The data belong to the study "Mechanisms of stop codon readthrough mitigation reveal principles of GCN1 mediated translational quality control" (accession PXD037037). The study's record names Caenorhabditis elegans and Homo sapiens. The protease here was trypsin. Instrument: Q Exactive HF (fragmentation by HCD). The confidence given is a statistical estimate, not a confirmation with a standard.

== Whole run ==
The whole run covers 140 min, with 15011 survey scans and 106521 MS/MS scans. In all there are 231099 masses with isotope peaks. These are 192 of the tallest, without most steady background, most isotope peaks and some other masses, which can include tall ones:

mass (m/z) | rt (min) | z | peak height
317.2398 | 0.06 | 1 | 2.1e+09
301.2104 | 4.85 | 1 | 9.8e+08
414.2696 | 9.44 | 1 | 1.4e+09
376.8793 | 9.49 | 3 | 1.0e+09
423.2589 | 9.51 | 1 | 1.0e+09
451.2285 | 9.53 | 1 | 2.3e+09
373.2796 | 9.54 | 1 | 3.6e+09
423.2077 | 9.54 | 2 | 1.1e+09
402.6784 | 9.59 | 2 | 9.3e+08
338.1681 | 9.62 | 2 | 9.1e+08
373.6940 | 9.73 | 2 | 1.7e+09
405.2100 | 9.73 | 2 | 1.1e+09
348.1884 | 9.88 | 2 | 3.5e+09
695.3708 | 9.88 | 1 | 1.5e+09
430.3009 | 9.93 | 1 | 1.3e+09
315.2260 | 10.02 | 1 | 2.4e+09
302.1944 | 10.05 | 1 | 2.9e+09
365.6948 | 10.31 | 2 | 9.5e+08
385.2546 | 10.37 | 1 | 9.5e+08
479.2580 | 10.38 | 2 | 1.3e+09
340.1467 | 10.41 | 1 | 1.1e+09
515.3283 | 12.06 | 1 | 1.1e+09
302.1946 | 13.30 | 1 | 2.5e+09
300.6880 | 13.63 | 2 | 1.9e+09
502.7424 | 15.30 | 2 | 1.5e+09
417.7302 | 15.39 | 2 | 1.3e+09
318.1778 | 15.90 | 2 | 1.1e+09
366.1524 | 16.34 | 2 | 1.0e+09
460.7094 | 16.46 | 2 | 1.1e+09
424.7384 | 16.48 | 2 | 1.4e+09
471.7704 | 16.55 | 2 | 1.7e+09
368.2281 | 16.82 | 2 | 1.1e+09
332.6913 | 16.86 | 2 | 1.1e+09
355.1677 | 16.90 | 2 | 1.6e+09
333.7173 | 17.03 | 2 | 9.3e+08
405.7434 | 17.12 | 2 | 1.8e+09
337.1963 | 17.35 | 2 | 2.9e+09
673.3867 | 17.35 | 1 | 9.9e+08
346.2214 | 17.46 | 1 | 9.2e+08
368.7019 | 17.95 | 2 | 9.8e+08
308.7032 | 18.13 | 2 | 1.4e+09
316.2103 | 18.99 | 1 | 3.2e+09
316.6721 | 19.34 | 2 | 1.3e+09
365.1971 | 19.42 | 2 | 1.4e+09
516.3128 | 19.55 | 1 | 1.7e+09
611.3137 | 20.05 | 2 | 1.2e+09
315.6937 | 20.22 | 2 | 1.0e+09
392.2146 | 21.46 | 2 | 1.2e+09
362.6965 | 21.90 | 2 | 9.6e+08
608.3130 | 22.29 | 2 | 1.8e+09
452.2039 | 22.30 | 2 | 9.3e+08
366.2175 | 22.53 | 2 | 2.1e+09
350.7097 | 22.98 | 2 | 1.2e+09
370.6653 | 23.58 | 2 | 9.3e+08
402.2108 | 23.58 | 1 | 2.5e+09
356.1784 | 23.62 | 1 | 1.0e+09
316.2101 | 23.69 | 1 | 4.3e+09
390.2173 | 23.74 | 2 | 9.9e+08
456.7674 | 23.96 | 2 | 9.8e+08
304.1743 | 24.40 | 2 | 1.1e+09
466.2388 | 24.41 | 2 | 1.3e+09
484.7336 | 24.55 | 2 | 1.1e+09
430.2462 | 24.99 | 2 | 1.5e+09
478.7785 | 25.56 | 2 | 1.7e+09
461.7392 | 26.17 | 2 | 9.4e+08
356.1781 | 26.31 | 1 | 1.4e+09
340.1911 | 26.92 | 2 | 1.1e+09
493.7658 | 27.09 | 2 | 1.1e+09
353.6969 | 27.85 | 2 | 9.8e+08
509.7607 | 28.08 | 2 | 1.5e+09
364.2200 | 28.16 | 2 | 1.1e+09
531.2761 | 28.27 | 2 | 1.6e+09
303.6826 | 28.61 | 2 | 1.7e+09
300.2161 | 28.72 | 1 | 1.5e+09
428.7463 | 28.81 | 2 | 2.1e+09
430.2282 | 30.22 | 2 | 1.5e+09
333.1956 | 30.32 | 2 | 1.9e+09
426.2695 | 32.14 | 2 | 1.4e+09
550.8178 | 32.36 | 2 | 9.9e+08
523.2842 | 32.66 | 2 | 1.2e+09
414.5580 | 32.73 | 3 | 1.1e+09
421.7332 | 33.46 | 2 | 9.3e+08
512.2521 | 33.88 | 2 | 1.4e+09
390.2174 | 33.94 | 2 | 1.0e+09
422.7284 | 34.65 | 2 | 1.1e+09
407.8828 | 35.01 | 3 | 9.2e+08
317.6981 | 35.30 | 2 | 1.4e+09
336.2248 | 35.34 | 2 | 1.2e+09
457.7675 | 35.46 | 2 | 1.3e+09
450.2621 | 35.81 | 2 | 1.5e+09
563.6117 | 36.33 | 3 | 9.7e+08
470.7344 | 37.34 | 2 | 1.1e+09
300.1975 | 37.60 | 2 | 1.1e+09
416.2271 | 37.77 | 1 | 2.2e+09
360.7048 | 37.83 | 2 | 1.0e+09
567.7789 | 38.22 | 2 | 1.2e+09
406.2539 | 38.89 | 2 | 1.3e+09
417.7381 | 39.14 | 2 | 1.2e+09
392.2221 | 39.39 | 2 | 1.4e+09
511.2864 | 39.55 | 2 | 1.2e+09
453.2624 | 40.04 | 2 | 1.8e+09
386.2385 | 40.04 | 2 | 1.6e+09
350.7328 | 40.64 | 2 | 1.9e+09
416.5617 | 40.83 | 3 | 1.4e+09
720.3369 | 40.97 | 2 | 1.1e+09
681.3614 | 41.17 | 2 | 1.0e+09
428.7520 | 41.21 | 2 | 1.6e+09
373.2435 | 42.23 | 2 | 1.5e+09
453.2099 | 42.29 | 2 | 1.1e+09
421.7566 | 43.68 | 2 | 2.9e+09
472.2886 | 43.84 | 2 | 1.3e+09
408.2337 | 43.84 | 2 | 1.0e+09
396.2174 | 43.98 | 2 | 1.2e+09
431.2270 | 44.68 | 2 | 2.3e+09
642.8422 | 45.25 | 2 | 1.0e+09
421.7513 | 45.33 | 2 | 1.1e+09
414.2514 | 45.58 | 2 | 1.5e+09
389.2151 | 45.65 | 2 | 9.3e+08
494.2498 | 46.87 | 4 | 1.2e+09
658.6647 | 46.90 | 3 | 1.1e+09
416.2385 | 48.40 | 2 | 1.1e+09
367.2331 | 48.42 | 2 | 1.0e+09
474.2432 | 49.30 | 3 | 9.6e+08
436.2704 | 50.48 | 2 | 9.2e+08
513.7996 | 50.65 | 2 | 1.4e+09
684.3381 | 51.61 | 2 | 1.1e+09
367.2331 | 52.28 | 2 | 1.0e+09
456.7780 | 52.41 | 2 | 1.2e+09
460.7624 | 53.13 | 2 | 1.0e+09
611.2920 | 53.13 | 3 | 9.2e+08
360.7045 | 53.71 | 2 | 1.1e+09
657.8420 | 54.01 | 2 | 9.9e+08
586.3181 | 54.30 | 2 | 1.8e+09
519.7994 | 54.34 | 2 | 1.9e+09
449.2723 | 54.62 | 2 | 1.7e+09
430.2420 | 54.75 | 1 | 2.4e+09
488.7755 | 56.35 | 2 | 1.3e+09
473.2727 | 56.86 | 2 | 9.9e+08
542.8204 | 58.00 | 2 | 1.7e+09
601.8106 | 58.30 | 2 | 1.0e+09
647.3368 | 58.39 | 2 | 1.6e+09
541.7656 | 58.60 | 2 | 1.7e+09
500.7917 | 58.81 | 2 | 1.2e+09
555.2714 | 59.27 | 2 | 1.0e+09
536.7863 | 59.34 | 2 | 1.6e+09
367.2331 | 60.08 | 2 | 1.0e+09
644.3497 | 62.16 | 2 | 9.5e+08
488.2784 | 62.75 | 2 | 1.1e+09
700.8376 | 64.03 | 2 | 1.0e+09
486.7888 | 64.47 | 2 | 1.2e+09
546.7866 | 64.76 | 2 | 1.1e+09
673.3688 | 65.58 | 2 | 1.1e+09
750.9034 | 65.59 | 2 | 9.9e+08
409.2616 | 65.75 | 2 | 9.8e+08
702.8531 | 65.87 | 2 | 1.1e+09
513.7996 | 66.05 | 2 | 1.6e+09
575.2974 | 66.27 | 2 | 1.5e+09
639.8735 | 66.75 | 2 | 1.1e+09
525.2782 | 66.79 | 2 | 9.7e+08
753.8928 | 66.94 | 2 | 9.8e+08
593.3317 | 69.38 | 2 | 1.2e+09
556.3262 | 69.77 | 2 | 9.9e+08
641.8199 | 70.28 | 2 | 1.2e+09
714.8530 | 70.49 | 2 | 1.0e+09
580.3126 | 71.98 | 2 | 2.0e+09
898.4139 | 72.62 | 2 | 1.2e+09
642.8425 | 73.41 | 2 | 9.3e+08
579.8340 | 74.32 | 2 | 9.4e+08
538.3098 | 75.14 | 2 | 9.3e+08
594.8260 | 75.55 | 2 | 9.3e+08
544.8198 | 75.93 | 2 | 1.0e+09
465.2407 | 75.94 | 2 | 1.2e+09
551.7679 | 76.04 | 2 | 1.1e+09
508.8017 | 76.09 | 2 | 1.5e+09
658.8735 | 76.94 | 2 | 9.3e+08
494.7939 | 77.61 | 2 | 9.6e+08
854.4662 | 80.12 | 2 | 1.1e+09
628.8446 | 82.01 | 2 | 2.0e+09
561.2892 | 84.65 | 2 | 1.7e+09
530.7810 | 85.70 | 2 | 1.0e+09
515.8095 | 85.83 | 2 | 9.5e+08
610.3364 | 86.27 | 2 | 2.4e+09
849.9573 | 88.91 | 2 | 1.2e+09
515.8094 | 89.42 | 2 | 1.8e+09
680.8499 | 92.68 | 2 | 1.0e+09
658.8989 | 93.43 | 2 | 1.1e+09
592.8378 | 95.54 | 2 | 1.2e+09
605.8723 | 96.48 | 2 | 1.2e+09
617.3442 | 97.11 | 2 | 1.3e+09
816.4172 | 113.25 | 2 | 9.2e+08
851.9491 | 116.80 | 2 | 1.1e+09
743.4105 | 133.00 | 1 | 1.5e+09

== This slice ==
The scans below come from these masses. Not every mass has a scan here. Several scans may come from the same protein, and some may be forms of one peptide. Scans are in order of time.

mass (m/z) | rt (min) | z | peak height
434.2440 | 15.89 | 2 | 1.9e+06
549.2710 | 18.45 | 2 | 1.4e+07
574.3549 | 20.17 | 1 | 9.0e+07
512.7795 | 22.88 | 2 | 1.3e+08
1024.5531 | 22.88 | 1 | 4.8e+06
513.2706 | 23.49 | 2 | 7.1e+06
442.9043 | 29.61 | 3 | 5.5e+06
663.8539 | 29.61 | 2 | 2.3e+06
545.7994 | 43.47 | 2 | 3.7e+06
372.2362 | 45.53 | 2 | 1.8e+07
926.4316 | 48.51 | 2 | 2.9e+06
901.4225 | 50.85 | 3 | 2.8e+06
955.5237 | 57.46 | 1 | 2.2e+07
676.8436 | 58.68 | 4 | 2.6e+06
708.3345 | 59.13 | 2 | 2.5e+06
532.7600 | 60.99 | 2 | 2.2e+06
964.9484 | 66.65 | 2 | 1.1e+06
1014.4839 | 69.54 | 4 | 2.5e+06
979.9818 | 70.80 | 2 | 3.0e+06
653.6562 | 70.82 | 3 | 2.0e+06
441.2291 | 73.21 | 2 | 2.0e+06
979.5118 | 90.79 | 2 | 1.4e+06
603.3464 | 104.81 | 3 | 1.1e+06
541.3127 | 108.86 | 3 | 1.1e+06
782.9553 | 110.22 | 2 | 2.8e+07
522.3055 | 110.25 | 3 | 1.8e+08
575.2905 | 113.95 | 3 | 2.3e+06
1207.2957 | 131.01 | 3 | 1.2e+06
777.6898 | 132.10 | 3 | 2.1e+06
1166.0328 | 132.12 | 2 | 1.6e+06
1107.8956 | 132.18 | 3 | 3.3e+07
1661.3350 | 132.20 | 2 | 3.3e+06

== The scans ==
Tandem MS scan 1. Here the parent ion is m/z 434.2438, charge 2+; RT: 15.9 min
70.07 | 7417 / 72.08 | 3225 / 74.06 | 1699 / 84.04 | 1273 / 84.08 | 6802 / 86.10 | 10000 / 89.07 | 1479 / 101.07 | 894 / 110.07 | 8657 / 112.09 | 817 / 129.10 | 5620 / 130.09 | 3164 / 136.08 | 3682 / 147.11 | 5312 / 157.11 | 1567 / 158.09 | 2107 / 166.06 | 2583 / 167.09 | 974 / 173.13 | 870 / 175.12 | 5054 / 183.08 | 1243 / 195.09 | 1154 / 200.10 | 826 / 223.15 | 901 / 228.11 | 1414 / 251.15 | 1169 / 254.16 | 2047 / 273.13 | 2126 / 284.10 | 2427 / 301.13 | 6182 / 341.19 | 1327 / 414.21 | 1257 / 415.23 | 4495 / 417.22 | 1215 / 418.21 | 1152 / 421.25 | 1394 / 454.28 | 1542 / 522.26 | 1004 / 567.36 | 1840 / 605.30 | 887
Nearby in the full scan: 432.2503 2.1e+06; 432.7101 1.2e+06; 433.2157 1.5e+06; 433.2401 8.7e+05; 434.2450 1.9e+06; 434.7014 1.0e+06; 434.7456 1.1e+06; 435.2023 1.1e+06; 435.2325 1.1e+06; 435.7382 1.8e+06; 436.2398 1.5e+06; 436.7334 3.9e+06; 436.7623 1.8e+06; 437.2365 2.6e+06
Best hit: YHLLGHK (confidence 0.95)
From: Ubiquitin carboxyl-terminal hydrolase 30 (USP30, Q70CQ3, Homo sapiens)
Explained peaks: 84.08: Imm-K-NH3; 86.10: Imm-L/I; 110.07: Imm-H; 129.10: y_1-H2O; 130.09: y_1-NH3; 136.08: Imm-Y; 147.11: y_1; 167.09: internal GH-CO; 195.09: internal GH; 223.15: internal HL-CO; 251.15: internal HL; 273.13: a_2; 301.13: b_2; 341.19: y_3; 414.21: b_3; 421.25: internal HLLG; 454.28: y_4; 567.36: y_5

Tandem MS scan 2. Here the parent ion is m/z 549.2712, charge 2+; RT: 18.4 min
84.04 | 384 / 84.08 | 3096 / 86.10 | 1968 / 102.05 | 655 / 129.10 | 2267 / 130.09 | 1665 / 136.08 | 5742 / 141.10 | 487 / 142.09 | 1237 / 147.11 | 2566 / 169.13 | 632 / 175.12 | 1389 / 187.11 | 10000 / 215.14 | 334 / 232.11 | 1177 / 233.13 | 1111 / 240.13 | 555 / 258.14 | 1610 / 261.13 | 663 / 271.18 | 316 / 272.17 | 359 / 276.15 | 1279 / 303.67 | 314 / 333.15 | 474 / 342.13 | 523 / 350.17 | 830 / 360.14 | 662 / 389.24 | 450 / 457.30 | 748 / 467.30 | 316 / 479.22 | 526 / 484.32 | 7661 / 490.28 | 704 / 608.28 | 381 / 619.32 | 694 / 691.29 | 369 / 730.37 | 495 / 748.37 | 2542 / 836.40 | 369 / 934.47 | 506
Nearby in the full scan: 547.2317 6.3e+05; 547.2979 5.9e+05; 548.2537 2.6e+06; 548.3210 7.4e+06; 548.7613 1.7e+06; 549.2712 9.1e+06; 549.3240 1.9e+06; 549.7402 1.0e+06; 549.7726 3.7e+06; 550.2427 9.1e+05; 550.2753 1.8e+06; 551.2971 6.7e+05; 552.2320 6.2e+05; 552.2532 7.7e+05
Best hit: YK[+58.0055]EETIEK (confidence 0.75)
From: Large ribosomal subunit protein uL24 (RPL26, P61254, Homo sapiens), if the peptide is right
Explained peaks: 84.04: Imm-E-H2O; 84.08: Imm-K-NH3; 86.10: Imm-L/I; 102.05: Imm-E; 129.10: y_1-H2O; 130.09: y_1-NH3; 136.08: Imm-Y; 147.11: y_1; 258.14: y_2-H2O; 276.15: y_2; 333.15: b_2-NH3; 342.13: internal EET-H2O; 350.17: b_2; 360.14: internal EET; 389.24: y_3; 479.22: b_3; 490.28: y_4; 619.32: y_5; 691.29: b_5-H2O; 730.37: y_6-H2O; 748.37: y_6; 934.47: y_7

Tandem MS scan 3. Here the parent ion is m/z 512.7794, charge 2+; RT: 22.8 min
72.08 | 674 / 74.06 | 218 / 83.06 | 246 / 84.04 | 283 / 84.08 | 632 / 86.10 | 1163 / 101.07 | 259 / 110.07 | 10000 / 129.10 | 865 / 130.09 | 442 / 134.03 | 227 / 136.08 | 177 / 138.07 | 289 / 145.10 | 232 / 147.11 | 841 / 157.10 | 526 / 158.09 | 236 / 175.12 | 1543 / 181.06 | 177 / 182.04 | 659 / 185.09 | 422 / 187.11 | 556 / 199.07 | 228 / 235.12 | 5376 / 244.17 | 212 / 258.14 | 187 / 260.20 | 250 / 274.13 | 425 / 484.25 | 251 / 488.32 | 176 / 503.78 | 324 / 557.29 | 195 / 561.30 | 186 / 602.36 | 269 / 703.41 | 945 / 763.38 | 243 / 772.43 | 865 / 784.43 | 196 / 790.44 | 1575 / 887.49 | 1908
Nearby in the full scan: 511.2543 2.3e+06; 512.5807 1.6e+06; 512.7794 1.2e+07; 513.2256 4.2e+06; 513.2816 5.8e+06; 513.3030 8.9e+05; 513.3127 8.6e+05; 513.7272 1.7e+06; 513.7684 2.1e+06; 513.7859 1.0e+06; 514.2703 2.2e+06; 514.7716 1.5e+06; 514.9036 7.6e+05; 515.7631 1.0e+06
Best hit: HPSTNSLLR (confidence 0.99)
From: NADH dehydrogenase [ubiquinone] 1 alpha subcomplex assembly factor 4 (NDUFAF4, Q9P032, Homo sapiens)
Explained peaks: 74.06: Imm-T; 86.10: Imm-L/I; 110.07: Imm-H; 157.10: internal PS-CO; 158.09: y_1-NH3; 175.12: y_1; 185.09: internal PS; 235.12: b_2; 488.32: y_4; 503.78: precursor-H2O++; 602.36: y_5; 703.41: y_6; 772.43: y_7-H2O; 790.44: y_7; 887.49: y_8

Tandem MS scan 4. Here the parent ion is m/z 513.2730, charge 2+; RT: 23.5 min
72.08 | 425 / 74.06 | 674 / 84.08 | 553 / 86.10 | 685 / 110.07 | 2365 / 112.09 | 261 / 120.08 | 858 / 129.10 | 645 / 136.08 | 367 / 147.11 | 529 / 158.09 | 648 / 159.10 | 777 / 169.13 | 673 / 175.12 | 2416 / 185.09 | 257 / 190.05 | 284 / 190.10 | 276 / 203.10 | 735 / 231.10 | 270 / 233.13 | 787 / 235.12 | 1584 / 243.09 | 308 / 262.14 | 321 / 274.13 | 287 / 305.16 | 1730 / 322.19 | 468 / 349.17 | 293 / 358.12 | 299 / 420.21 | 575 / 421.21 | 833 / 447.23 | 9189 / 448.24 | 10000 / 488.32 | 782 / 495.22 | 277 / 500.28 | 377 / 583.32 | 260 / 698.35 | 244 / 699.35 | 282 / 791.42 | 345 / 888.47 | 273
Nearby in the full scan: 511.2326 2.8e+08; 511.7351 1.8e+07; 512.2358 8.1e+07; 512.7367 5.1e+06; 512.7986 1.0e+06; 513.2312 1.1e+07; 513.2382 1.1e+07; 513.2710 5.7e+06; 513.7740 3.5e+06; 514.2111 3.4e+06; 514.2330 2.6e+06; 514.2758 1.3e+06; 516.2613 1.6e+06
Compared with scan 3, the neutral mass is about 0.99 Da heavier. Shared peaks include scan 3's b_2, y_1 and y_4. Moved by the same mass: scan 3's y_7 to 791.42, y_8 to 888.47.
Best hit: HPSTN[+0.9840]SLLR (confidence 0.95)
From: NADH dehydrogenase [ubiquinone] 1 alpha subcomplex assembly factor 4 (NDUFAF4, Q9P032, Homo sapiens)
Explained peaks: 74.06: Imm-T; 86.10: Imm-L/I; 110.07: Imm-H; 112.09: Imm-R-NH3; 158.09: y_1-NH3; 175.12: y_1; 235.12: b_2; 488.32: y_4; 791.42: y_7; 888.47: y_8

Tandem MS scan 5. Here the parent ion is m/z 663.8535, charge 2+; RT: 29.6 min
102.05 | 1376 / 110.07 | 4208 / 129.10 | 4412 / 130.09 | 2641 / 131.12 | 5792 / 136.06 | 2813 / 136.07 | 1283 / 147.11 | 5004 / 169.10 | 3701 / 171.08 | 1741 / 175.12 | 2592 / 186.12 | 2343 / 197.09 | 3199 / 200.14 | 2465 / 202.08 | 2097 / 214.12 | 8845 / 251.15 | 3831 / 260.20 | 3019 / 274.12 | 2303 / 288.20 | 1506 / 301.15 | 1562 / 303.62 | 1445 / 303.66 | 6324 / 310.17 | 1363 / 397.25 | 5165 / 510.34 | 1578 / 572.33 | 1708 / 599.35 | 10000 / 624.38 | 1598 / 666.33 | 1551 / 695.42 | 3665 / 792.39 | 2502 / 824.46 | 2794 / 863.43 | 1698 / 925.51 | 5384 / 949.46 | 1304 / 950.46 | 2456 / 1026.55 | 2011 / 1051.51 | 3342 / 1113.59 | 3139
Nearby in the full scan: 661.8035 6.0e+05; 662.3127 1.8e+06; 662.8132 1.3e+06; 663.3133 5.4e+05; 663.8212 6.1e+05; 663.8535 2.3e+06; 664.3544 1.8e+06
Best hit: VNSTTEANIHLK (confidence 0.99)
From: Protein moonraker (KIAA0753, Q2KHM9, Homo sapiens)
Explained peaks: 102.05: Imm-E; 110.07: Imm-H; 129.10: y_1-H2O; 130.09: y_1-NH3; 147.11: y_1; 186.12: a_2; 197.09: b_2-NH3; 202.08: internal NS; 214.12: b_2; 251.15: internal IH; 260.20: y_2; 301.15: b_3; 397.25: y_3; 510.34: y_4; 624.38: y_5; 695.42: y_6; 824.46: y_7; 925.51: y_8; 1026.55: y_9; 1113.59: y_10

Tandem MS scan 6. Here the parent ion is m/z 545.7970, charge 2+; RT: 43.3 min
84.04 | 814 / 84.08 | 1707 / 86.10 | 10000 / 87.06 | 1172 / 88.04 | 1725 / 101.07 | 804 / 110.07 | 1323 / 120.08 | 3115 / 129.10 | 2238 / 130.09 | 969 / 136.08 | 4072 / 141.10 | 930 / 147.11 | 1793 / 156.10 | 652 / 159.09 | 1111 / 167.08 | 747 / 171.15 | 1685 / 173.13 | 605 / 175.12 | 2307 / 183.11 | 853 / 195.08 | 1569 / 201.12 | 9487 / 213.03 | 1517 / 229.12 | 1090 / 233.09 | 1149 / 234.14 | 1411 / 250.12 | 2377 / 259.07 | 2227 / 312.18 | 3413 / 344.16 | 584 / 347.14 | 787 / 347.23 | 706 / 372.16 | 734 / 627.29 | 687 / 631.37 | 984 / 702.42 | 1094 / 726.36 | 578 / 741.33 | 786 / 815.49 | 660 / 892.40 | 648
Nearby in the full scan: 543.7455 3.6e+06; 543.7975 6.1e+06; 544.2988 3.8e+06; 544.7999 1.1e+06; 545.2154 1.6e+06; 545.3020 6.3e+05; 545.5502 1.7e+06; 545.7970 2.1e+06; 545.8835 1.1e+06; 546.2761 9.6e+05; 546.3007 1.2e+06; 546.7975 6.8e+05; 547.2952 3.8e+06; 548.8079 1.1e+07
Best hit: QM[+15.9949]IAANVLSK (confidence 0.99)
From: ATP-dependent RNA helicase DHX8 (DHX8, Q14562, Homo sapiens)
Explained peaks: 84.04: Imm-Q-NH3; 84.08: Imm-K-NH3; 86.10: Imm-L/I; 87.06: Imm-N; 101.07: a_1; 129.10: y_1-H2O; 130.09: y_1-NH3; 147.11: y_1; 234.14: y_2; 259.07: b_2-NH3; 347.23: y_3; 372.16: b_3-NH3; 627.29: b_6-H2O; 631.37: y_6; 702.42: y_7; 726.36: b_7-H2O; 815.49: y_8

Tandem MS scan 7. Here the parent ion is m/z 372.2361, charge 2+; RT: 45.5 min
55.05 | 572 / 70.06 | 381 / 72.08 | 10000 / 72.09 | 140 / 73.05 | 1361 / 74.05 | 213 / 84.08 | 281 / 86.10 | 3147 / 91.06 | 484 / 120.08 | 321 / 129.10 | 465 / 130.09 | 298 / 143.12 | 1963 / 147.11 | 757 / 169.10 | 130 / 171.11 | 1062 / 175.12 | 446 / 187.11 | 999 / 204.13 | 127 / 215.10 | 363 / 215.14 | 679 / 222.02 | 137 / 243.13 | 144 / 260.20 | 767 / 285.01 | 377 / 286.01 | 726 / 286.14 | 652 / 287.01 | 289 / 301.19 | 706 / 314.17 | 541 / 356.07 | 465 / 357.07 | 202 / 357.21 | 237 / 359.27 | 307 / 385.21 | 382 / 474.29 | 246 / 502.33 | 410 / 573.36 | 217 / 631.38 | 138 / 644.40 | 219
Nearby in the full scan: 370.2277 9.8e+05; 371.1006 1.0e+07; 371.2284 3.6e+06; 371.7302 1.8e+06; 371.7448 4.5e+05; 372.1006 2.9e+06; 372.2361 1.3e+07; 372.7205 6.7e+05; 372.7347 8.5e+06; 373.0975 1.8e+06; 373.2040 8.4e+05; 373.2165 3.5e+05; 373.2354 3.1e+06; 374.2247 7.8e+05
Best hit: VAVDVLK (confidence 0.98)
From: ATP-dependent RNA helicase DHX8 (DHX8, Q14562, Homo sapiens)
Explained peaks: 72.08: Imm-V; 84.08: Imm-K-NH3; 86.10: Imm-L/I; 129.10: y_1-H2O; 130.09: y_1-NH3; 143.12: a_2; 147.11: y_1; 171.11: b_2; 187.11: internal VD-CO; 215.10: internal VD; 260.20: y_2; 286.14: internal AVD; 314.17: internal VDV; 357.21: a_4; 359.27: y_3; 385.21: b_4; 474.29: y_4; 573.36: y_5; 644.40: y_6

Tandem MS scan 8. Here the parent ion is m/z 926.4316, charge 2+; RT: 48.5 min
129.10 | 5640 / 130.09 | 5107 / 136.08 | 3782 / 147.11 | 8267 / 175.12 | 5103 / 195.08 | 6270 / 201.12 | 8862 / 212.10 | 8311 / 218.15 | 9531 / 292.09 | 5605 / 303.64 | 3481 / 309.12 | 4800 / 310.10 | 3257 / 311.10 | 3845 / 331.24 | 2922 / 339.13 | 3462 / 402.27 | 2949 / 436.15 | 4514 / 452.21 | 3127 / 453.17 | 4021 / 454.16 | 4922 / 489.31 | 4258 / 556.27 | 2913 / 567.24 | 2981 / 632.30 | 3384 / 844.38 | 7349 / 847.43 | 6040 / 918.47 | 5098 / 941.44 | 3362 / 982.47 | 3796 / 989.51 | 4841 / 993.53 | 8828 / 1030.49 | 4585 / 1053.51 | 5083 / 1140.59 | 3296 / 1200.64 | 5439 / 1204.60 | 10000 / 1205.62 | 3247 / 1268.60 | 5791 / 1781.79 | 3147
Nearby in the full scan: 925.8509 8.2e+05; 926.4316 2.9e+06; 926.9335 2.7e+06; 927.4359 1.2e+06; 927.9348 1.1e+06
Best hit: NPDGSLSQAAM[+15.9949]M[+15.9949]QSALAK (confidence 0.99)
From: ATP-dependent RNA helicase DHX8 (DHX8, Q14562, Homo sapiens)
Explained peaks: 129.10: y_1-H2O; 130.09: y_1-NH3; 147.11: y_1; 195.08: b_2-NH3; 201.12: y_2-NH3; 212.10: b_2; 218.15: y_2; 309.12: b_3-H2O; 310.10: b_3-NH3; 331.24: y_3; 402.27: y_4; 453.17: b_5-H2O; 454.16: b_5-NH3; 489.31: y_5; 567.24: b_6-NH3; 847.43: y_8-CH4SO; 918.47: y_9-CH4SO; 941.44: b_10; 982.47: y_9; 989.51: y_10-CH4SO; 1053.51: y_10; 1204.60: y_12-CH4SO; 1268.60: y_12

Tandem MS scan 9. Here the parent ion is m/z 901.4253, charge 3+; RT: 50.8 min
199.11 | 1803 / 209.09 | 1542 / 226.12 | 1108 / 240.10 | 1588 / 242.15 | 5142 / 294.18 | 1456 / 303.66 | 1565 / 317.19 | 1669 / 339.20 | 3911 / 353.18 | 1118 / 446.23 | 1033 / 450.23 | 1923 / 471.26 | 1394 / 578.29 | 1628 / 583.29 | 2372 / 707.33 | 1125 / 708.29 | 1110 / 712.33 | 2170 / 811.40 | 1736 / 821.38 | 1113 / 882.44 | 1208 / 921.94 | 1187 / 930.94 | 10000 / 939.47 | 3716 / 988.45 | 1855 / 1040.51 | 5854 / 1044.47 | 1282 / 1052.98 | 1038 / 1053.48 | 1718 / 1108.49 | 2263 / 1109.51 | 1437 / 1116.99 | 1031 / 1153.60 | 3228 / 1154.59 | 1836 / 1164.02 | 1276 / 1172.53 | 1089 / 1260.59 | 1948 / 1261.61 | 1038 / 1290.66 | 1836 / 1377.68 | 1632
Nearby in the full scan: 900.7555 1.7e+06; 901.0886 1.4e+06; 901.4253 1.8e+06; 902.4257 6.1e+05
Best hit: EPLQQEDPQEESHLTGAVEHEAAR picked at isotope +2 (confidence 0.99)
From: Protein moonraker (KIAA0753, Q2KHM9, Homo sapiens)
Explained peaks: 199.11: a_2; 209.09: b_2-H2O; 226.12: internal PQ; 242.15: internal LQ; 317.19: y_3; 339.20: internal PLQ; 446.23: y_4; 450.23: b_4-H2O; 578.29: b_5-H2O; 583.29: y_5; 707.33: b_6-H2O; 708.29: internal PQEESH; 712.33: y_6; 811.40: y_7; 882.44: y_8; 921.94: y_17-H2O++; 930.94: y_17++; 939.47: y_9; 988.45: y_18++; 1040.51: y_10; 1044.47: y_19-NH3++; 1052.98: y_19++; 1053.48: y_19++ isotope; 1108.49: y_20-NH3++; 1116.99: y_20++; 1153.60: y_11; 1172.53: y_21-NH3++; 1290.66: y_12; 1377.68: y_13

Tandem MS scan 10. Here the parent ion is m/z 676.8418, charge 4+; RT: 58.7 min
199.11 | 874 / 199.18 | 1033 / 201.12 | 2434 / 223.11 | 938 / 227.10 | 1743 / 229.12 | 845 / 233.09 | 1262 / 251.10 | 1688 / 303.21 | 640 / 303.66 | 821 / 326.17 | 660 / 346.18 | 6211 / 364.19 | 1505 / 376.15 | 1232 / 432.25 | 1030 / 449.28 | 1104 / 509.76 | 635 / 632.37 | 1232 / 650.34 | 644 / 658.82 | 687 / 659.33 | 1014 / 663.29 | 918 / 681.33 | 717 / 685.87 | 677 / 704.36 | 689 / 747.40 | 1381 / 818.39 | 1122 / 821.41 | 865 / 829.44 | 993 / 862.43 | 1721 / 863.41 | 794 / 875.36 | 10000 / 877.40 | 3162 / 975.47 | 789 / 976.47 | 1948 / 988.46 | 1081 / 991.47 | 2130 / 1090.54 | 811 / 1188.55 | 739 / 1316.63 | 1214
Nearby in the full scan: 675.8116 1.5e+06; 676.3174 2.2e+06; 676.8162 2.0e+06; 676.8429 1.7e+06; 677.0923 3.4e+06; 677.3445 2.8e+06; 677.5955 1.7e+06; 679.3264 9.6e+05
Best hit: NPDRPTHLSLVSAPEVEDDSLERK (confidence 0.90)
From: ATP-dependent RNA helicase DHX8 (DHX8, Q14562, Homo sapiens)
Explained peaks: 303.21: y_2; 326.17: internal PEV; 364.19: y_9+++; 432.25: y_3; 509.76: b_9++; 632.37: y_5; 650.34: b_12-H2O++; 658.82: y_11++; 681.33: b_6; 685.87: b_13-H2O++; 747.40: y_6; 818.39: b_7; 862.43: y_7; 991.47: y_8; 1090.54: y_9; 1316.63: y_11

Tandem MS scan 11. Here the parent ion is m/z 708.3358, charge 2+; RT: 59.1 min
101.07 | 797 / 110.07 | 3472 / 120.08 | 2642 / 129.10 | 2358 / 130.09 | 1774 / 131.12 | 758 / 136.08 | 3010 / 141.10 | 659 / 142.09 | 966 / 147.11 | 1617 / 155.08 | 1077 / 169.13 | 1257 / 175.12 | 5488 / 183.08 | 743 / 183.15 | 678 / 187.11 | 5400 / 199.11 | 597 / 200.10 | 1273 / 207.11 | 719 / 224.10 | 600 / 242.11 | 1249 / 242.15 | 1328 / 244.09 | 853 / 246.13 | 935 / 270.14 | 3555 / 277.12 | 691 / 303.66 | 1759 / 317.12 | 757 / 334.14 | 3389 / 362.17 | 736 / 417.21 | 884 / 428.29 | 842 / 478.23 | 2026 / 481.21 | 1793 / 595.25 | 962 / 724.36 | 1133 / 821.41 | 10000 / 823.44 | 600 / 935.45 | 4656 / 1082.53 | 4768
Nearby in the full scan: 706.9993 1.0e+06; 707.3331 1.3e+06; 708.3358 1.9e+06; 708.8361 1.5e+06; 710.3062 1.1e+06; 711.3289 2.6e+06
Best hit: M[+15.9949]K[+58.0055]FNPFVTSDR (confidence 0.75)
From: Large ribosomal subunit protein uL24 (RPL26, P61254, Homo sapiens) (or a close relative), if the peptide is right
Explained peaks: 120.08: Imm-F; 175.12: y_1; 270.14: b_2-CH4SO; 317.12: b_2-NH3; 334.14: b_2; 417.21: b_3-CH4SO; 478.23: y_4; 481.21: b_3; 595.25: b_4; 724.36: y_6; 821.41: y_7; 935.45: y_8; 1082.53: y_9

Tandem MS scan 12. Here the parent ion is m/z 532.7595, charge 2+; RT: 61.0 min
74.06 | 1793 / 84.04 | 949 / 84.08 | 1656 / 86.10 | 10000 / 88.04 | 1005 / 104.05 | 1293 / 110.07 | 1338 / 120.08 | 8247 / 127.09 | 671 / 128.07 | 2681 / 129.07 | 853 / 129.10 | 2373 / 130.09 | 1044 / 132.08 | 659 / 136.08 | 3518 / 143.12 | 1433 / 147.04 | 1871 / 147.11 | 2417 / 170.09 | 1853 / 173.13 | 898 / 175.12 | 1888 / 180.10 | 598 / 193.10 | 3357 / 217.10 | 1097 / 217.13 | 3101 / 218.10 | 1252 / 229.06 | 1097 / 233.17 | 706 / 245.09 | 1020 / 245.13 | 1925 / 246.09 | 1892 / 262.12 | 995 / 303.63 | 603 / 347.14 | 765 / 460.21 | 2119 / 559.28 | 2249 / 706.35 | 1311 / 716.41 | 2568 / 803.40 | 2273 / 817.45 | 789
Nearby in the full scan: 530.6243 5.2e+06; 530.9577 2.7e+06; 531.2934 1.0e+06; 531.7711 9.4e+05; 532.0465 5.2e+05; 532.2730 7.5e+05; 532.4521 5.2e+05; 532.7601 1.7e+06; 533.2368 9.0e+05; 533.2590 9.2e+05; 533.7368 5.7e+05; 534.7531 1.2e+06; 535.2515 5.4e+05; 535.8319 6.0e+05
Best hit: FNPFVTSD[-18.0106]R (confidence 0.60); FNPFVT[-18.0106]SDR (confidence 0.15); FNPFVTS[-18.0106]DR (confidence 0.10)
From: Large ribosomal subunit protein uL24 (RPL26, P61254, Homo sapiens) (or a close relative)
Explained peaks, assuming the first: 74.06: Imm-T; 120.08: Imm-F; 175.12: y_1; 245.09: b_2-NH3; 262.12: b_2; 460.21: y_4; 559.28: y_5; 706.35: b_6; 803.40: y_7

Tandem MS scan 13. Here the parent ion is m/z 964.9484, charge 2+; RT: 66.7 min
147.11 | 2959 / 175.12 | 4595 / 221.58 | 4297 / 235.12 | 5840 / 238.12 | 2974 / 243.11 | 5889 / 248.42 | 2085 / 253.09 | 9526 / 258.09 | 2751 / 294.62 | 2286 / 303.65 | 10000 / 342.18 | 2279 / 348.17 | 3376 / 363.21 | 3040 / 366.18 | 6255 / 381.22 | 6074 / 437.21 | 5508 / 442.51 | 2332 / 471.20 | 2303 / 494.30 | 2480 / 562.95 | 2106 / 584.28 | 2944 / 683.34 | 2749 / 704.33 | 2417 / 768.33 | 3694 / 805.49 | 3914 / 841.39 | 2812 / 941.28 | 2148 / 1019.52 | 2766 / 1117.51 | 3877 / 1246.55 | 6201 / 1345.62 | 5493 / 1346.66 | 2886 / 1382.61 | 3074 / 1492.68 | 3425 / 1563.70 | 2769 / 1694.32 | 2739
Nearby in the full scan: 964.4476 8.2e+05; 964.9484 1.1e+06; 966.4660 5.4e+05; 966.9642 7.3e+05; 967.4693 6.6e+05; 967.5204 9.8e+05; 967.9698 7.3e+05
Best hit: HDIAFVEFEND[-18.0106]GQAGAAR (confidence 0.35)
From: U2 small nuclear ribonucleoprotein B'' (SNRPB2, P08579, Homo sapiens), if the peptide is right
Explained peaks: 175.12: y_1; 253.09: b_2; 348.17: b_3-H2O; 366.18: b_3; 437.21: b_4; 584.28: b_5; 683.34: b_6; 841.39: y_9; 1117.51: y_11; 1246.55: y_12; 1345.62: y_13; 1492.68: y_14; 1563.70: y_15

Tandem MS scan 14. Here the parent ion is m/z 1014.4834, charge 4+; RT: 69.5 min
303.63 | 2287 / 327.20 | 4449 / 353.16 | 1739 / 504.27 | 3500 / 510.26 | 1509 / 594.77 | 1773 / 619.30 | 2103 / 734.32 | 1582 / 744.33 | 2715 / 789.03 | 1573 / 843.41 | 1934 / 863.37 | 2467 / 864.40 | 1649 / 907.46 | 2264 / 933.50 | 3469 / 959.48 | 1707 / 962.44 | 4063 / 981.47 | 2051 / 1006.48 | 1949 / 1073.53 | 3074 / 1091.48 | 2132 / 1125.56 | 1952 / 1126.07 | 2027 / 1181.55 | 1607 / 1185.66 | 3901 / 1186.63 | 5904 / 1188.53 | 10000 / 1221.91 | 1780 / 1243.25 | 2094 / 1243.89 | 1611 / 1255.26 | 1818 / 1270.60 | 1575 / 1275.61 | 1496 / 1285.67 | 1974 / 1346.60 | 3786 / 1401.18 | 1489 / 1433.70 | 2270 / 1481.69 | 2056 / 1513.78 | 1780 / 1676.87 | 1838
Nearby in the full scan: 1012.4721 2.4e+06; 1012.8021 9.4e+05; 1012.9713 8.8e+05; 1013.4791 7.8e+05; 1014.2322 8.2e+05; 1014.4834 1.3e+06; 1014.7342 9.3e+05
Best hit: NLVGETNEETSM[+15.9949]RNPDRPTHLSLVSAPEVEDDSLER picked at isotope +2 (confidence 0.75); NLVGETN[+0.9840]EETSM[+15.9949]RNPDRPTHLSLVSAPEVEDDSLER picked at isotope +1 (confidence 0.05); NLVGETNEETSM[+15.9949]RN[+0.9840]PDRPTHLSLVSAPEVEDDSLER picked at isotope +1 (confidence 0.05)
From: ATP-dependent RNA helicase DHX8 (DHX8, Q14562, Homo sapiens)
Explained peaks, assuming the first: 327.20: b_3; 504.27: y_4; 594.77: y_10++; 619.30: y_5; 734.32: y_6; 863.37: y_7; 962.44: y_8; 1091.48: y_9; 1125.56: y_20++; 1188.53: y_10; 1346.60: y_12

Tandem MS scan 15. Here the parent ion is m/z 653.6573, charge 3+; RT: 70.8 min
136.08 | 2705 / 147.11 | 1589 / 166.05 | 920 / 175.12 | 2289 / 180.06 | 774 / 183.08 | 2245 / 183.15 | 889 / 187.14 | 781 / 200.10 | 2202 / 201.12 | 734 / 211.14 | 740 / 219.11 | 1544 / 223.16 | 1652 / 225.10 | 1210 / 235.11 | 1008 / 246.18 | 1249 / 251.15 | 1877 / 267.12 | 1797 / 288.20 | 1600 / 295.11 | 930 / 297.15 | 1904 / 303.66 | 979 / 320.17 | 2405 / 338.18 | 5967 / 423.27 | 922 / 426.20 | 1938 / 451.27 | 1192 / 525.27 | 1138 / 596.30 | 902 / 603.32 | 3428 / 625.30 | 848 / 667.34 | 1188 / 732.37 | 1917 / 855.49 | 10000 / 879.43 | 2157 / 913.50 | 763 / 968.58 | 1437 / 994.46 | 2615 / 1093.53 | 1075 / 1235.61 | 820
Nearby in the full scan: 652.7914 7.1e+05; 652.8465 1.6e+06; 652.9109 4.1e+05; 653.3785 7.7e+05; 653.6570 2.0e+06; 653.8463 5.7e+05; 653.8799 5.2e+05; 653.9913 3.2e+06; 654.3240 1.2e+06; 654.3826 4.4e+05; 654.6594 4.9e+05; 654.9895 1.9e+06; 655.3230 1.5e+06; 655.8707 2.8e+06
Best hit: AQPAQEVAAVDFESNNIR (confidence 0.99)
From: Protein moonraker (KIAA0753, Q2KHM9, Homo sapiens)
Explained peaks: 175.12: y_1; 183.08: b_2-NH3; 200.10: b_2; 288.20: y_2; 297.15: b_3; 426.20: internal PAQE; 525.27: internal PAQEV; 596.30: internal PAQEVA; 603.32: y_5; 625.30: b_6; 732.37: y_6; 879.43: y_7; 994.46: y_8; 1093.53: y_9; 1235.61: y_11

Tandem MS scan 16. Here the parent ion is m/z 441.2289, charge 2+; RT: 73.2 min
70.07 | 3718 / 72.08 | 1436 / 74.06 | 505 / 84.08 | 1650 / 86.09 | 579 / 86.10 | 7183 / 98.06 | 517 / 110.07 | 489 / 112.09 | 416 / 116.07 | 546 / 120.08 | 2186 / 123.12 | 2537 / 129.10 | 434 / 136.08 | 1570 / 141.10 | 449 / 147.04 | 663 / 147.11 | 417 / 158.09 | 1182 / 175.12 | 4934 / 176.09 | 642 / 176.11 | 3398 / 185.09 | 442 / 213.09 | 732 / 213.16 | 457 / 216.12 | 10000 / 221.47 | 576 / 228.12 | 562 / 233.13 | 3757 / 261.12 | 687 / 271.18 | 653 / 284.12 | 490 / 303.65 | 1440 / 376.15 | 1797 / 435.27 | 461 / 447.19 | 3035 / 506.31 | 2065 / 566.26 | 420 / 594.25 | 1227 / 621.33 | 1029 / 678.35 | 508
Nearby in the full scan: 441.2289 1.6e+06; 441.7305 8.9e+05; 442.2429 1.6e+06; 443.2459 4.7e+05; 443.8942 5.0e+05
Best hit: M[+15.9949]LDAFIR (confidence 0.90); M[+15.9949]LADFLR (confidence 0.10)
From: Transposase (CELE_Y17D7C.1, O62407, Caenorhabditis elegans)
Explained peaks, assuming the first: 86.10: Imm-L/I; 112.09: Imm-R-NH3; 120.08: Imm-F; 158.09: y_1-NH3; 175.12: y_1; 233.13: a_2; 261.12: b_2; 271.18: y_2-NH3; 376.15: b_3; 435.27: y_3; 447.19: b_4; 506.31: y_4; 566.26: a_5; 594.25: b_5; 621.33: y_5

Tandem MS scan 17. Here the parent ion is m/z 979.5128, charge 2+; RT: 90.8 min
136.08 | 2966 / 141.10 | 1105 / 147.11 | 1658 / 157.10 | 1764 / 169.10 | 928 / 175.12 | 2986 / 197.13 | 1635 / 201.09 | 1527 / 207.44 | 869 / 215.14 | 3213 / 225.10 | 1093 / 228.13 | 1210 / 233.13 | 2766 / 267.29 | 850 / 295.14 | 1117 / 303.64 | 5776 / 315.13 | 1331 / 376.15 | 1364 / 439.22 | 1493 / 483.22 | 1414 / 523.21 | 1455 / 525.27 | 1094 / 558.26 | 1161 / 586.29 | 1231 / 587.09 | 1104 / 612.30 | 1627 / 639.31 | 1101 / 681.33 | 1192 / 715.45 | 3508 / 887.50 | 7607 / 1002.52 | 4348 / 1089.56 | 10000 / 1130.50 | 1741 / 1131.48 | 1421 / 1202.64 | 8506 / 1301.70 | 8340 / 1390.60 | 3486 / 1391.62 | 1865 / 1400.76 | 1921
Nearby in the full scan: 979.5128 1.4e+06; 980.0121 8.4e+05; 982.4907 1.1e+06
Best hit: GVAENSVVISN[+0.9840]GDINLSLR (confidence 0.99)
From: Coilin (COIL, P38432, Homo sapiens)
Explained peaks: 157.10: b_2; 175.12: y_1; 201.09: internal AE; 228.13: b_3; 315.13: internal AEN; 558.26: b_6; 639.31: b_7-H2O; 715.45: y_6; 887.50: y_8; 1002.52: y_9; 1089.56: y_10; 1202.64: y_11; 1301.70: y_12; 1400.76: y_13

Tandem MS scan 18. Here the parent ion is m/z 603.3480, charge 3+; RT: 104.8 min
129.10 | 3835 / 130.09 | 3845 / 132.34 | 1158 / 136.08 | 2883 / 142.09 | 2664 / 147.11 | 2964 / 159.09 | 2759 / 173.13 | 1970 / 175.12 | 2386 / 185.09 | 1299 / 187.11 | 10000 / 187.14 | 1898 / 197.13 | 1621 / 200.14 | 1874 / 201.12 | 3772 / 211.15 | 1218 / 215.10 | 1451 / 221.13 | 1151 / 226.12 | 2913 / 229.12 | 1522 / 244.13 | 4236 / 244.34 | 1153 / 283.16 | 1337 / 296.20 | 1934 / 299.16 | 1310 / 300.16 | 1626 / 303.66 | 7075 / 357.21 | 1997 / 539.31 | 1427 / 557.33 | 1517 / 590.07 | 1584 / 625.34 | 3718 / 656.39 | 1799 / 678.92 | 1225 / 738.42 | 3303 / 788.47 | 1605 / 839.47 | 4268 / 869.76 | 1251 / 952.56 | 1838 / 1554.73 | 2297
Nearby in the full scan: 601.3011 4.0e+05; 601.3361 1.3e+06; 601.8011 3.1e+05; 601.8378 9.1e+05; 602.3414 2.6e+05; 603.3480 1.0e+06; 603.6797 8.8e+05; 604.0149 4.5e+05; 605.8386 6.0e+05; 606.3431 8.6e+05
Best hit: GK[+58.0055]ISIVEALTLLNNHK (confidence 0.75)
From: NADH dehydrogenase [ubiquinone] 1 alpha subcomplex assembly factor 4 (NDUFAF4, Q9P032, Homo sapiens), if the peptide is right
Explained peaks: 129.10: y_1-H2O; 130.09: y_1-NH3; 147.11: y_1; 226.12: b_2-H2O; 244.13: b_2; 300.16: internal VEA; 357.21: b_3; 539.31: b_5-H2O; 557.33: b_5; 625.34: y_5; 656.39: b_6; 738.42: y_6; 839.47: y_7; 952.56: y_8

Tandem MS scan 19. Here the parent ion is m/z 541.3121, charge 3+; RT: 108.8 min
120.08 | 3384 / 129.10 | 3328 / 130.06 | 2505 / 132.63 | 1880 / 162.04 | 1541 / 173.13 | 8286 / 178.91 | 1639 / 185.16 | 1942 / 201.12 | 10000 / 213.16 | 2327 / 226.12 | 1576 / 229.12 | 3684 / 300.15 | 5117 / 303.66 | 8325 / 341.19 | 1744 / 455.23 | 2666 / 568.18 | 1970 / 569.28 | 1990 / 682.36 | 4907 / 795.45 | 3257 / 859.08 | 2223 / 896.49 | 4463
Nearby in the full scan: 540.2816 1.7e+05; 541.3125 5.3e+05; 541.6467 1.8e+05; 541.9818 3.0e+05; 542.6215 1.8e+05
Best hit: ISIVEALTLLNNH[+57.0215]K (confidence 0.70); ISIVEALTLLNNHK[+57.0215] (confidence 0.05)
From: NADH dehydrogenase [ubiquinone] 1 alpha subcomplex assembly factor 4 (NDUFAF4, Q9P032, Homo sapiens), if the peptide is right
Explained peaks, assuming the first: 129.10: y_1-H2O; 173.13: a_2; 185.16: internal IV-CO; 201.12: b_2; 213.16: internal IV; 229.12: internal VE; 300.15: internal VEA; 341.19: y_2; 455.23: y_3; 569.28: y_4; 682.36: y_5; 795.45: y_6; 896.49: y_7

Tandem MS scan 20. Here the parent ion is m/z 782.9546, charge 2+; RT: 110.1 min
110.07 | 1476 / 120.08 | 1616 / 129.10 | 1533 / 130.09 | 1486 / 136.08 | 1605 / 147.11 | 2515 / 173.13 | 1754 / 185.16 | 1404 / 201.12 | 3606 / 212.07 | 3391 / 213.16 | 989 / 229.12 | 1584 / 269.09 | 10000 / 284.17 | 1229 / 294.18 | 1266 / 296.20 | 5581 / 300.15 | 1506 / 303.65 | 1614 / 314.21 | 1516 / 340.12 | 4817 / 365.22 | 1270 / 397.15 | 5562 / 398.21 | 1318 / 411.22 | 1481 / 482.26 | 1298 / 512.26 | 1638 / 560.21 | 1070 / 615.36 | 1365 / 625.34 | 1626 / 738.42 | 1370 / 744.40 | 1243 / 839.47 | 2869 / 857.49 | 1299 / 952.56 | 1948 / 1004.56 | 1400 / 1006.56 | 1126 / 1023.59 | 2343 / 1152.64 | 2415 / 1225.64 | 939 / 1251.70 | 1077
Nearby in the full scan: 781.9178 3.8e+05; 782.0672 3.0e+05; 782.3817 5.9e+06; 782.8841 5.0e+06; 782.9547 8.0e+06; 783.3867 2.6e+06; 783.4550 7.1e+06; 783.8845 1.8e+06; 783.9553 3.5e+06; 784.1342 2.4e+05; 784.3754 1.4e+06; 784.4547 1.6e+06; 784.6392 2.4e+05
Best hit: ISIVEALTLLNNHK (confidence 0.99)
From: NADH dehydrogenase [ubiquinone] 1 alpha subcomplex assembly factor 4 (NDUFAF4, Q9P032, Homo sapiens)
Explained peaks: 110.07: Imm-H; 129.10: y_1-H2O; 130.09: y_1-NH3; 147.11: y_1; 173.13: a_2; 185.16: internal IV-CO; 201.12: b_2; 213.16: internal IV; 229.12: internal VE; 284.17: y_2; 296.20: b_3-H2O; 300.15: internal VEA; 314.21: b_3; 398.21: y_3; 512.26: y_4; 625.34: y_5; 738.42: y_6; 839.47: y_7; 952.56: y_8; 1006.56: y_9-NH3; 1023.59: y_9; 1152.64: y_10; 1251.70: y_11

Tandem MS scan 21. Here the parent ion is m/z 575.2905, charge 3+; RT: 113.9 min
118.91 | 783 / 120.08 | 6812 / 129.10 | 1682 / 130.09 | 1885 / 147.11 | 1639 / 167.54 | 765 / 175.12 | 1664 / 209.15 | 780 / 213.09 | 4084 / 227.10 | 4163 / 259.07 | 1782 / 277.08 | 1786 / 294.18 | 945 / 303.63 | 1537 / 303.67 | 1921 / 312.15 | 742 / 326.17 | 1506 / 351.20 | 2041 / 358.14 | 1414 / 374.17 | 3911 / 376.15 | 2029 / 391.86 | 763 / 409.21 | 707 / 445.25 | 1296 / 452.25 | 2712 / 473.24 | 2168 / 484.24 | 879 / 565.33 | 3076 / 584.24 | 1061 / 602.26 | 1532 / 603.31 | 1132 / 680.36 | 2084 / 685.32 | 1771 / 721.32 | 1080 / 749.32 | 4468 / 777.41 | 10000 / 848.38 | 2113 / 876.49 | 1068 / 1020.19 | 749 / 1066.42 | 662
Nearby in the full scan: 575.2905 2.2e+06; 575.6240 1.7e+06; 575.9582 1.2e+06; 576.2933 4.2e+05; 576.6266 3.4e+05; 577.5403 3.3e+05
Best hit: EM[+15.9949]VPEFVVPDLTGFK (confidence 0.99)
From: Large ribosomal subunit protein mL41 (MRPL41, Q8IXM3, Homo sapiens)
Explained peaks: 120.08: Imm-F; 129.10: y_1-H2O; 130.09: y_1-NH3; 147.11: y_1; 213.09: b_2-CH4SO; 227.10: internal PE; 259.07: b_2-H2O; 277.08: b_2; 294.18: y_2; 312.15: b_3-CH4SO; 326.17: internal VPE; 351.20: y_3; 358.14: b_3-H2O; 374.17: internal PEF; 376.15: b_3; 409.21: b_4-CH4SO; 452.25: y_4; 473.24: internal VPEF; 484.24: internal PDLTG; 565.33: y_5; 584.24: b_5-H2O; 680.36: y_6; 685.32: b_6-CH4SO; 749.32: b_6; 777.41: y_7; 848.38: b_7; 876.49: y_8

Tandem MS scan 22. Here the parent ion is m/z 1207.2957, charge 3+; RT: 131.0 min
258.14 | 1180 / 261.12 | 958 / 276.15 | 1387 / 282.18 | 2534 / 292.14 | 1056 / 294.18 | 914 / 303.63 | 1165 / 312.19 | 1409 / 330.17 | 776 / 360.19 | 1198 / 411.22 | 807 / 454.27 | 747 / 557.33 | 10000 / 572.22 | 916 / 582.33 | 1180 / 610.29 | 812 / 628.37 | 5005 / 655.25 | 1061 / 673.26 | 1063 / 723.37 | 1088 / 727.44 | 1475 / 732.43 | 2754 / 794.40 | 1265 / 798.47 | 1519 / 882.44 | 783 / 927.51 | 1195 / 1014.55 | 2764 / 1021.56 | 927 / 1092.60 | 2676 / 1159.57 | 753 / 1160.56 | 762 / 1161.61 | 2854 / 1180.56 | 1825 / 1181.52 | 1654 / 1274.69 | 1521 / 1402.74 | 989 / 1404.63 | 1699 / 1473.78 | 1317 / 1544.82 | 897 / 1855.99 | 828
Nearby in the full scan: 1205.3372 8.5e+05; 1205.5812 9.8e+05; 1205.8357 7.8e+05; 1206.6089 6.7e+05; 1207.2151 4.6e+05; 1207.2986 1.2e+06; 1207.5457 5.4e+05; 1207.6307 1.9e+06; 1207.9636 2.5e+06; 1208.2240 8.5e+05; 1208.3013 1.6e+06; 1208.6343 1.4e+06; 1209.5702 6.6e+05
Best hit: LK[+57.0215]PYVSYLAPESEETPLTAAQLFSEAVAPAIEK (confidence 0.35)
From: Large ribosomal subunit protein mL41 (MRPL41, Q8IXM3, Homo sapiens), if the peptide is right
Explained peaks: 258.14: y_2-H2O; 261.12: internal PY; 276.15: y_2; 282.18: b_2-NH3; 294.18: internal TPL-H2O; 312.19: internal TPL; 360.19: internal PYV; 411.22: internal LAPE; 454.27: internal PLTAA; 557.33: y_5; 572.22: internal PESEE; 582.33: internal PLTAAQ; 610.29: internal PYVSY; 628.37: y_6; 673.26: internal PESEET; 723.37: internal PYVSYL; 727.44: y_7; 798.47: y_8; 927.51: y_9; 1014.55: y_10; 1021.56: b_8; 1092.60: b_9; 1161.61: y_11; 1274.69: y_12; 1402.74: y_13; 1473.78: y_14; 1544.82: y_15; 1855.99: y_18

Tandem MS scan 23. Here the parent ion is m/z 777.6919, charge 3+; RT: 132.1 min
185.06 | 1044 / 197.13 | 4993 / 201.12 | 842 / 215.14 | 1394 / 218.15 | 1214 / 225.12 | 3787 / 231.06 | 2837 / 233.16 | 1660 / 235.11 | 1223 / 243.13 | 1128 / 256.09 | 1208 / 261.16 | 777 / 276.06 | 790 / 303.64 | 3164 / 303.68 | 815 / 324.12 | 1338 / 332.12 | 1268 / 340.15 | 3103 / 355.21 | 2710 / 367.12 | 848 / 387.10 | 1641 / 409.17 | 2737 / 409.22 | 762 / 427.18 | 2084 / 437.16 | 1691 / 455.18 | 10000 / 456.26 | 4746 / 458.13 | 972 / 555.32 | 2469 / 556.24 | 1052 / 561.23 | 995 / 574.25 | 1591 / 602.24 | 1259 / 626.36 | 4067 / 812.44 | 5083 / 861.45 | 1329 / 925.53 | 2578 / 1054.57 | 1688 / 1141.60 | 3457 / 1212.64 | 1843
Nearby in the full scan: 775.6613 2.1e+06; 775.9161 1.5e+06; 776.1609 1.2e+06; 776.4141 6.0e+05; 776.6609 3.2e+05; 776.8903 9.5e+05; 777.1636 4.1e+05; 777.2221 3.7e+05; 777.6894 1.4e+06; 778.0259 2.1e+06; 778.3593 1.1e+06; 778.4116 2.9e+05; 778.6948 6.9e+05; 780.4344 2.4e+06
Best hit: [-17.0265]-QLDDFLEDC[+57.0215]ASELWAVTHAK (confidence 0.99)
From: Protein moonraker (KIAA0753, Q2KHM9, Homo sapiens)
Explained peaks: 197.13: a_2; 201.12: y_2-NH3; 215.14: internal LE-CO; 218.15: y_2; 225.12: b_2; 231.06: internal DD; 233.16: internal FL-CO; 243.13: internal LE; 261.16: internal FL; 276.06: internal DC[+57.0215]; 340.15: b_3; 355.21: y_3; 409.22: internal AVTH; 427.18: a_4; 437.16: b_4-H2O; 455.18: b_4; 456.26: y_4; 555.32: y_5; 574.25: a_5; 602.24: b_5; 626.36: y_6; 812.44: y_7; 925.53: y_8; 1054.57: y_9; 1141.60: y_10; 1212.64: y_11

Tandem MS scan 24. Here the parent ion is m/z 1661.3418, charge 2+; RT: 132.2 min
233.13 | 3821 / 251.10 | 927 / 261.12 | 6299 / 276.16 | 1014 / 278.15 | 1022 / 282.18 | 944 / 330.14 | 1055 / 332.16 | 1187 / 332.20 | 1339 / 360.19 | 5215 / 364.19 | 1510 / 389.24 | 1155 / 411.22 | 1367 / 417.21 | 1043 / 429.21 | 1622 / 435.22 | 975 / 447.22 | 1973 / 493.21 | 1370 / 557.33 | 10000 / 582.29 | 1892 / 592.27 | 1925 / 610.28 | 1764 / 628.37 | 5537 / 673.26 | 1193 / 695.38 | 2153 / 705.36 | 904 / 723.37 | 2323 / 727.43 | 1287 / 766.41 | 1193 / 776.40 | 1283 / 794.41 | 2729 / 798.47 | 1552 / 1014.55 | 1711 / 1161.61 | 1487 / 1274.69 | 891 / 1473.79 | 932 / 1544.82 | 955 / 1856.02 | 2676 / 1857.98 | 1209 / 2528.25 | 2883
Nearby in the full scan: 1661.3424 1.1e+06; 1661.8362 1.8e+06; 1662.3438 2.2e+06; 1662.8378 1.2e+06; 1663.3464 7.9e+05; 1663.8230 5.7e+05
Best hit: PYVSYLAPESEETPLTAAQLFSEAVAPAIEK (confidence 0.98)
From: Large ribosomal subunit protein mL41 (MRPL41, Q8IXM3, Homo sapiens)
Explained peaks: 233.13: a_2; 251.10: internal SY; 261.12: b_2; 276.16: y_2; 282.18: internal LAP; 332.20: a_3; 360.19: b_3; 364.19: internal SYL; 389.24: y_3; 411.22: internal LAPE; 429.21: b_4-H2O; 435.22: internal SYLA; 447.22: b_4; 557.33: y_5; 592.27: b_5-H2O; 628.37: y_6; 673.26: internal PESEET; 695.38: a_6; 705.36: b_6-H2O; 723.37: b_6; 727.43: y_7; 766.41: a_7; 776.40: b_7-H2O; 794.41: b_7; 798.47: y_8; 1014.55: y_10; 1161.61: y_11; 1274.69: y_12; 1473.79: y_14; 1544.82: y_15; 1856.02: y_18; 2528.25: y_24

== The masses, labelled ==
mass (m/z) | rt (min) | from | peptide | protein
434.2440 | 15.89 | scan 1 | YHLLGHK | USP30
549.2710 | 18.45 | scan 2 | YK[+58.0055]EETIEK (uncertain) | RPL26, if the peptide is right
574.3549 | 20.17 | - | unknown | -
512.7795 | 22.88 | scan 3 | HPSTNSLLR | NDUFAF4
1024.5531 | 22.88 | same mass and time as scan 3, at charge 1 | HPSTNSLLR | NDUFAF4
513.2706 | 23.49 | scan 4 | HPSTN[+0.9840]SLLR | NDUFAF4
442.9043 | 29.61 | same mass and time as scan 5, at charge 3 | VNSTTEANIHLK | KIAA0753
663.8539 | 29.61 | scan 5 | VNSTTEANIHLK | KIAA0753
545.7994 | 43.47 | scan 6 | QM[+15.9949]IAANVLSK | DHX8
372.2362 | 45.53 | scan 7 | VAVDVLK | DHX8
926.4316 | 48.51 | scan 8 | NPDGSLSQAAM[+15.9949]M[+15.9949]QSALAK | DHX8
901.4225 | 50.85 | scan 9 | EPLQQEDPQEESHLTGAVEHEAAR picked at isotope +2 | KIAA0753
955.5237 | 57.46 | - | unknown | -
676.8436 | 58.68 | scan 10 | NPDRPTHLSLVSAPEVEDDSLERK | DHX8
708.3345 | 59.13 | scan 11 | M[+15.9949]K[+58.0055]FNPFVTSDR (uncertain) | RPL26 (or a close relative), if the peptide is right
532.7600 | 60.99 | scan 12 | FNPFVTSD[-18.0106]R (site uncertain) | RPL26 (or a close relative)
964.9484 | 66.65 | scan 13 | HDIAFVEFEND[-18.0106]GQAGAAR (only a guess) | SNRPB2, if the peptide is right
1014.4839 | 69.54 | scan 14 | NLVGETNEETSM[+15.9949]RNPDRPTHLSLVSAPEVEDDSLER picked at isotope +2 (uncertain) | DHX8
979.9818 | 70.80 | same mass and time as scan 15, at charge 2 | AQPAQEVAAVDFESNNIR | KIAA0753
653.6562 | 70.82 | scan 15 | AQPAQEVAAVDFESNNIR | KIAA0753
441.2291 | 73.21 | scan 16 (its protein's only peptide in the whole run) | M[+15.9949]LDAFIR | Transposase (O62407) (rests on one peptide)
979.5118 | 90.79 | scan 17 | GVAENSVVISN[+0.9840]GDINLSLR | COIL
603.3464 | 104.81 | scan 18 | GK[+58.0055]ISIVEALTLLNNHK (uncertain) | NDUFAF4, if the peptide is right
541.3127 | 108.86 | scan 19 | ISIVEALTLLNNH[+57.0215]K (uncertain) | NDUFAF4, if the peptide is right
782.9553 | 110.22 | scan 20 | ISIVEALTLLNNHK | NDUFAF4
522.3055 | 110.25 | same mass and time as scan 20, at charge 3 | ISIVEALTLLNNHK | NDUFAF4
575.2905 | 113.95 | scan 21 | EM[+15.9949]VPEFVVPDLTGFK | MRPL41
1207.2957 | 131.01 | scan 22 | LK[+57.0215]PYVSYLAPESEETPLTAAQLFSEAVAPAIEK (only a guess) | MRPL41, if the peptide is right
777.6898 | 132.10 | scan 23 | [-17.0265]-QLDDFLEDC[+57.0215]ASELWAVTHAK | KIAA0753
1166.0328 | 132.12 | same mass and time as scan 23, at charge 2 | [-17.0265]-QLDDFLEDC[+57.0215]ASELWAVTHAK | KIAA0753
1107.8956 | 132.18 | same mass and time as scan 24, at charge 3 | PYVSYLAPESEETPLTAAQLFSEAVAPAIEK | MRPL41
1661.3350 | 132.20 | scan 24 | PYVSYLAPESEETPLTAAQLFSEAVAPAIEK | MRPL41

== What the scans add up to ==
- Scans 3, 4 and 20: 2 peptides of NADH dehydrogenase [ubiquinone] 1 alpha subcomplex assembly factor 4 (NDUFAF4, Q9P032, Homo sapiens). These scans cover residues 33-41 and 114-127 of its 175 residues. Scans 18 and 19 may belong here too.
- Scans 5, 9, 15 and 23: 4 peptides of Protein moonraker (KIAA0753, Q2KHM9, Homo sapiens). These scans cover residues 587-610, 698-709 and 719-756 of its 967 residues.
- Scans 6, 7, 8, 10 and 14: 5 peptides of ATP-dependent RNA helicase DHX8 (DHX8, Q14562, Homo sapiens). These scans cover residues 141-147, 353-389, 404-413 and 467-484 of its 1220 residues.
- Scans 21 and 24: 2 peptides of Large ribosomal subunit protein mL41 (MRPL41, Q8IXM3, Homo sapiens). These scans cover residues 55-69 and 72-102 of its 137 residues. Scan 22 may belong here too.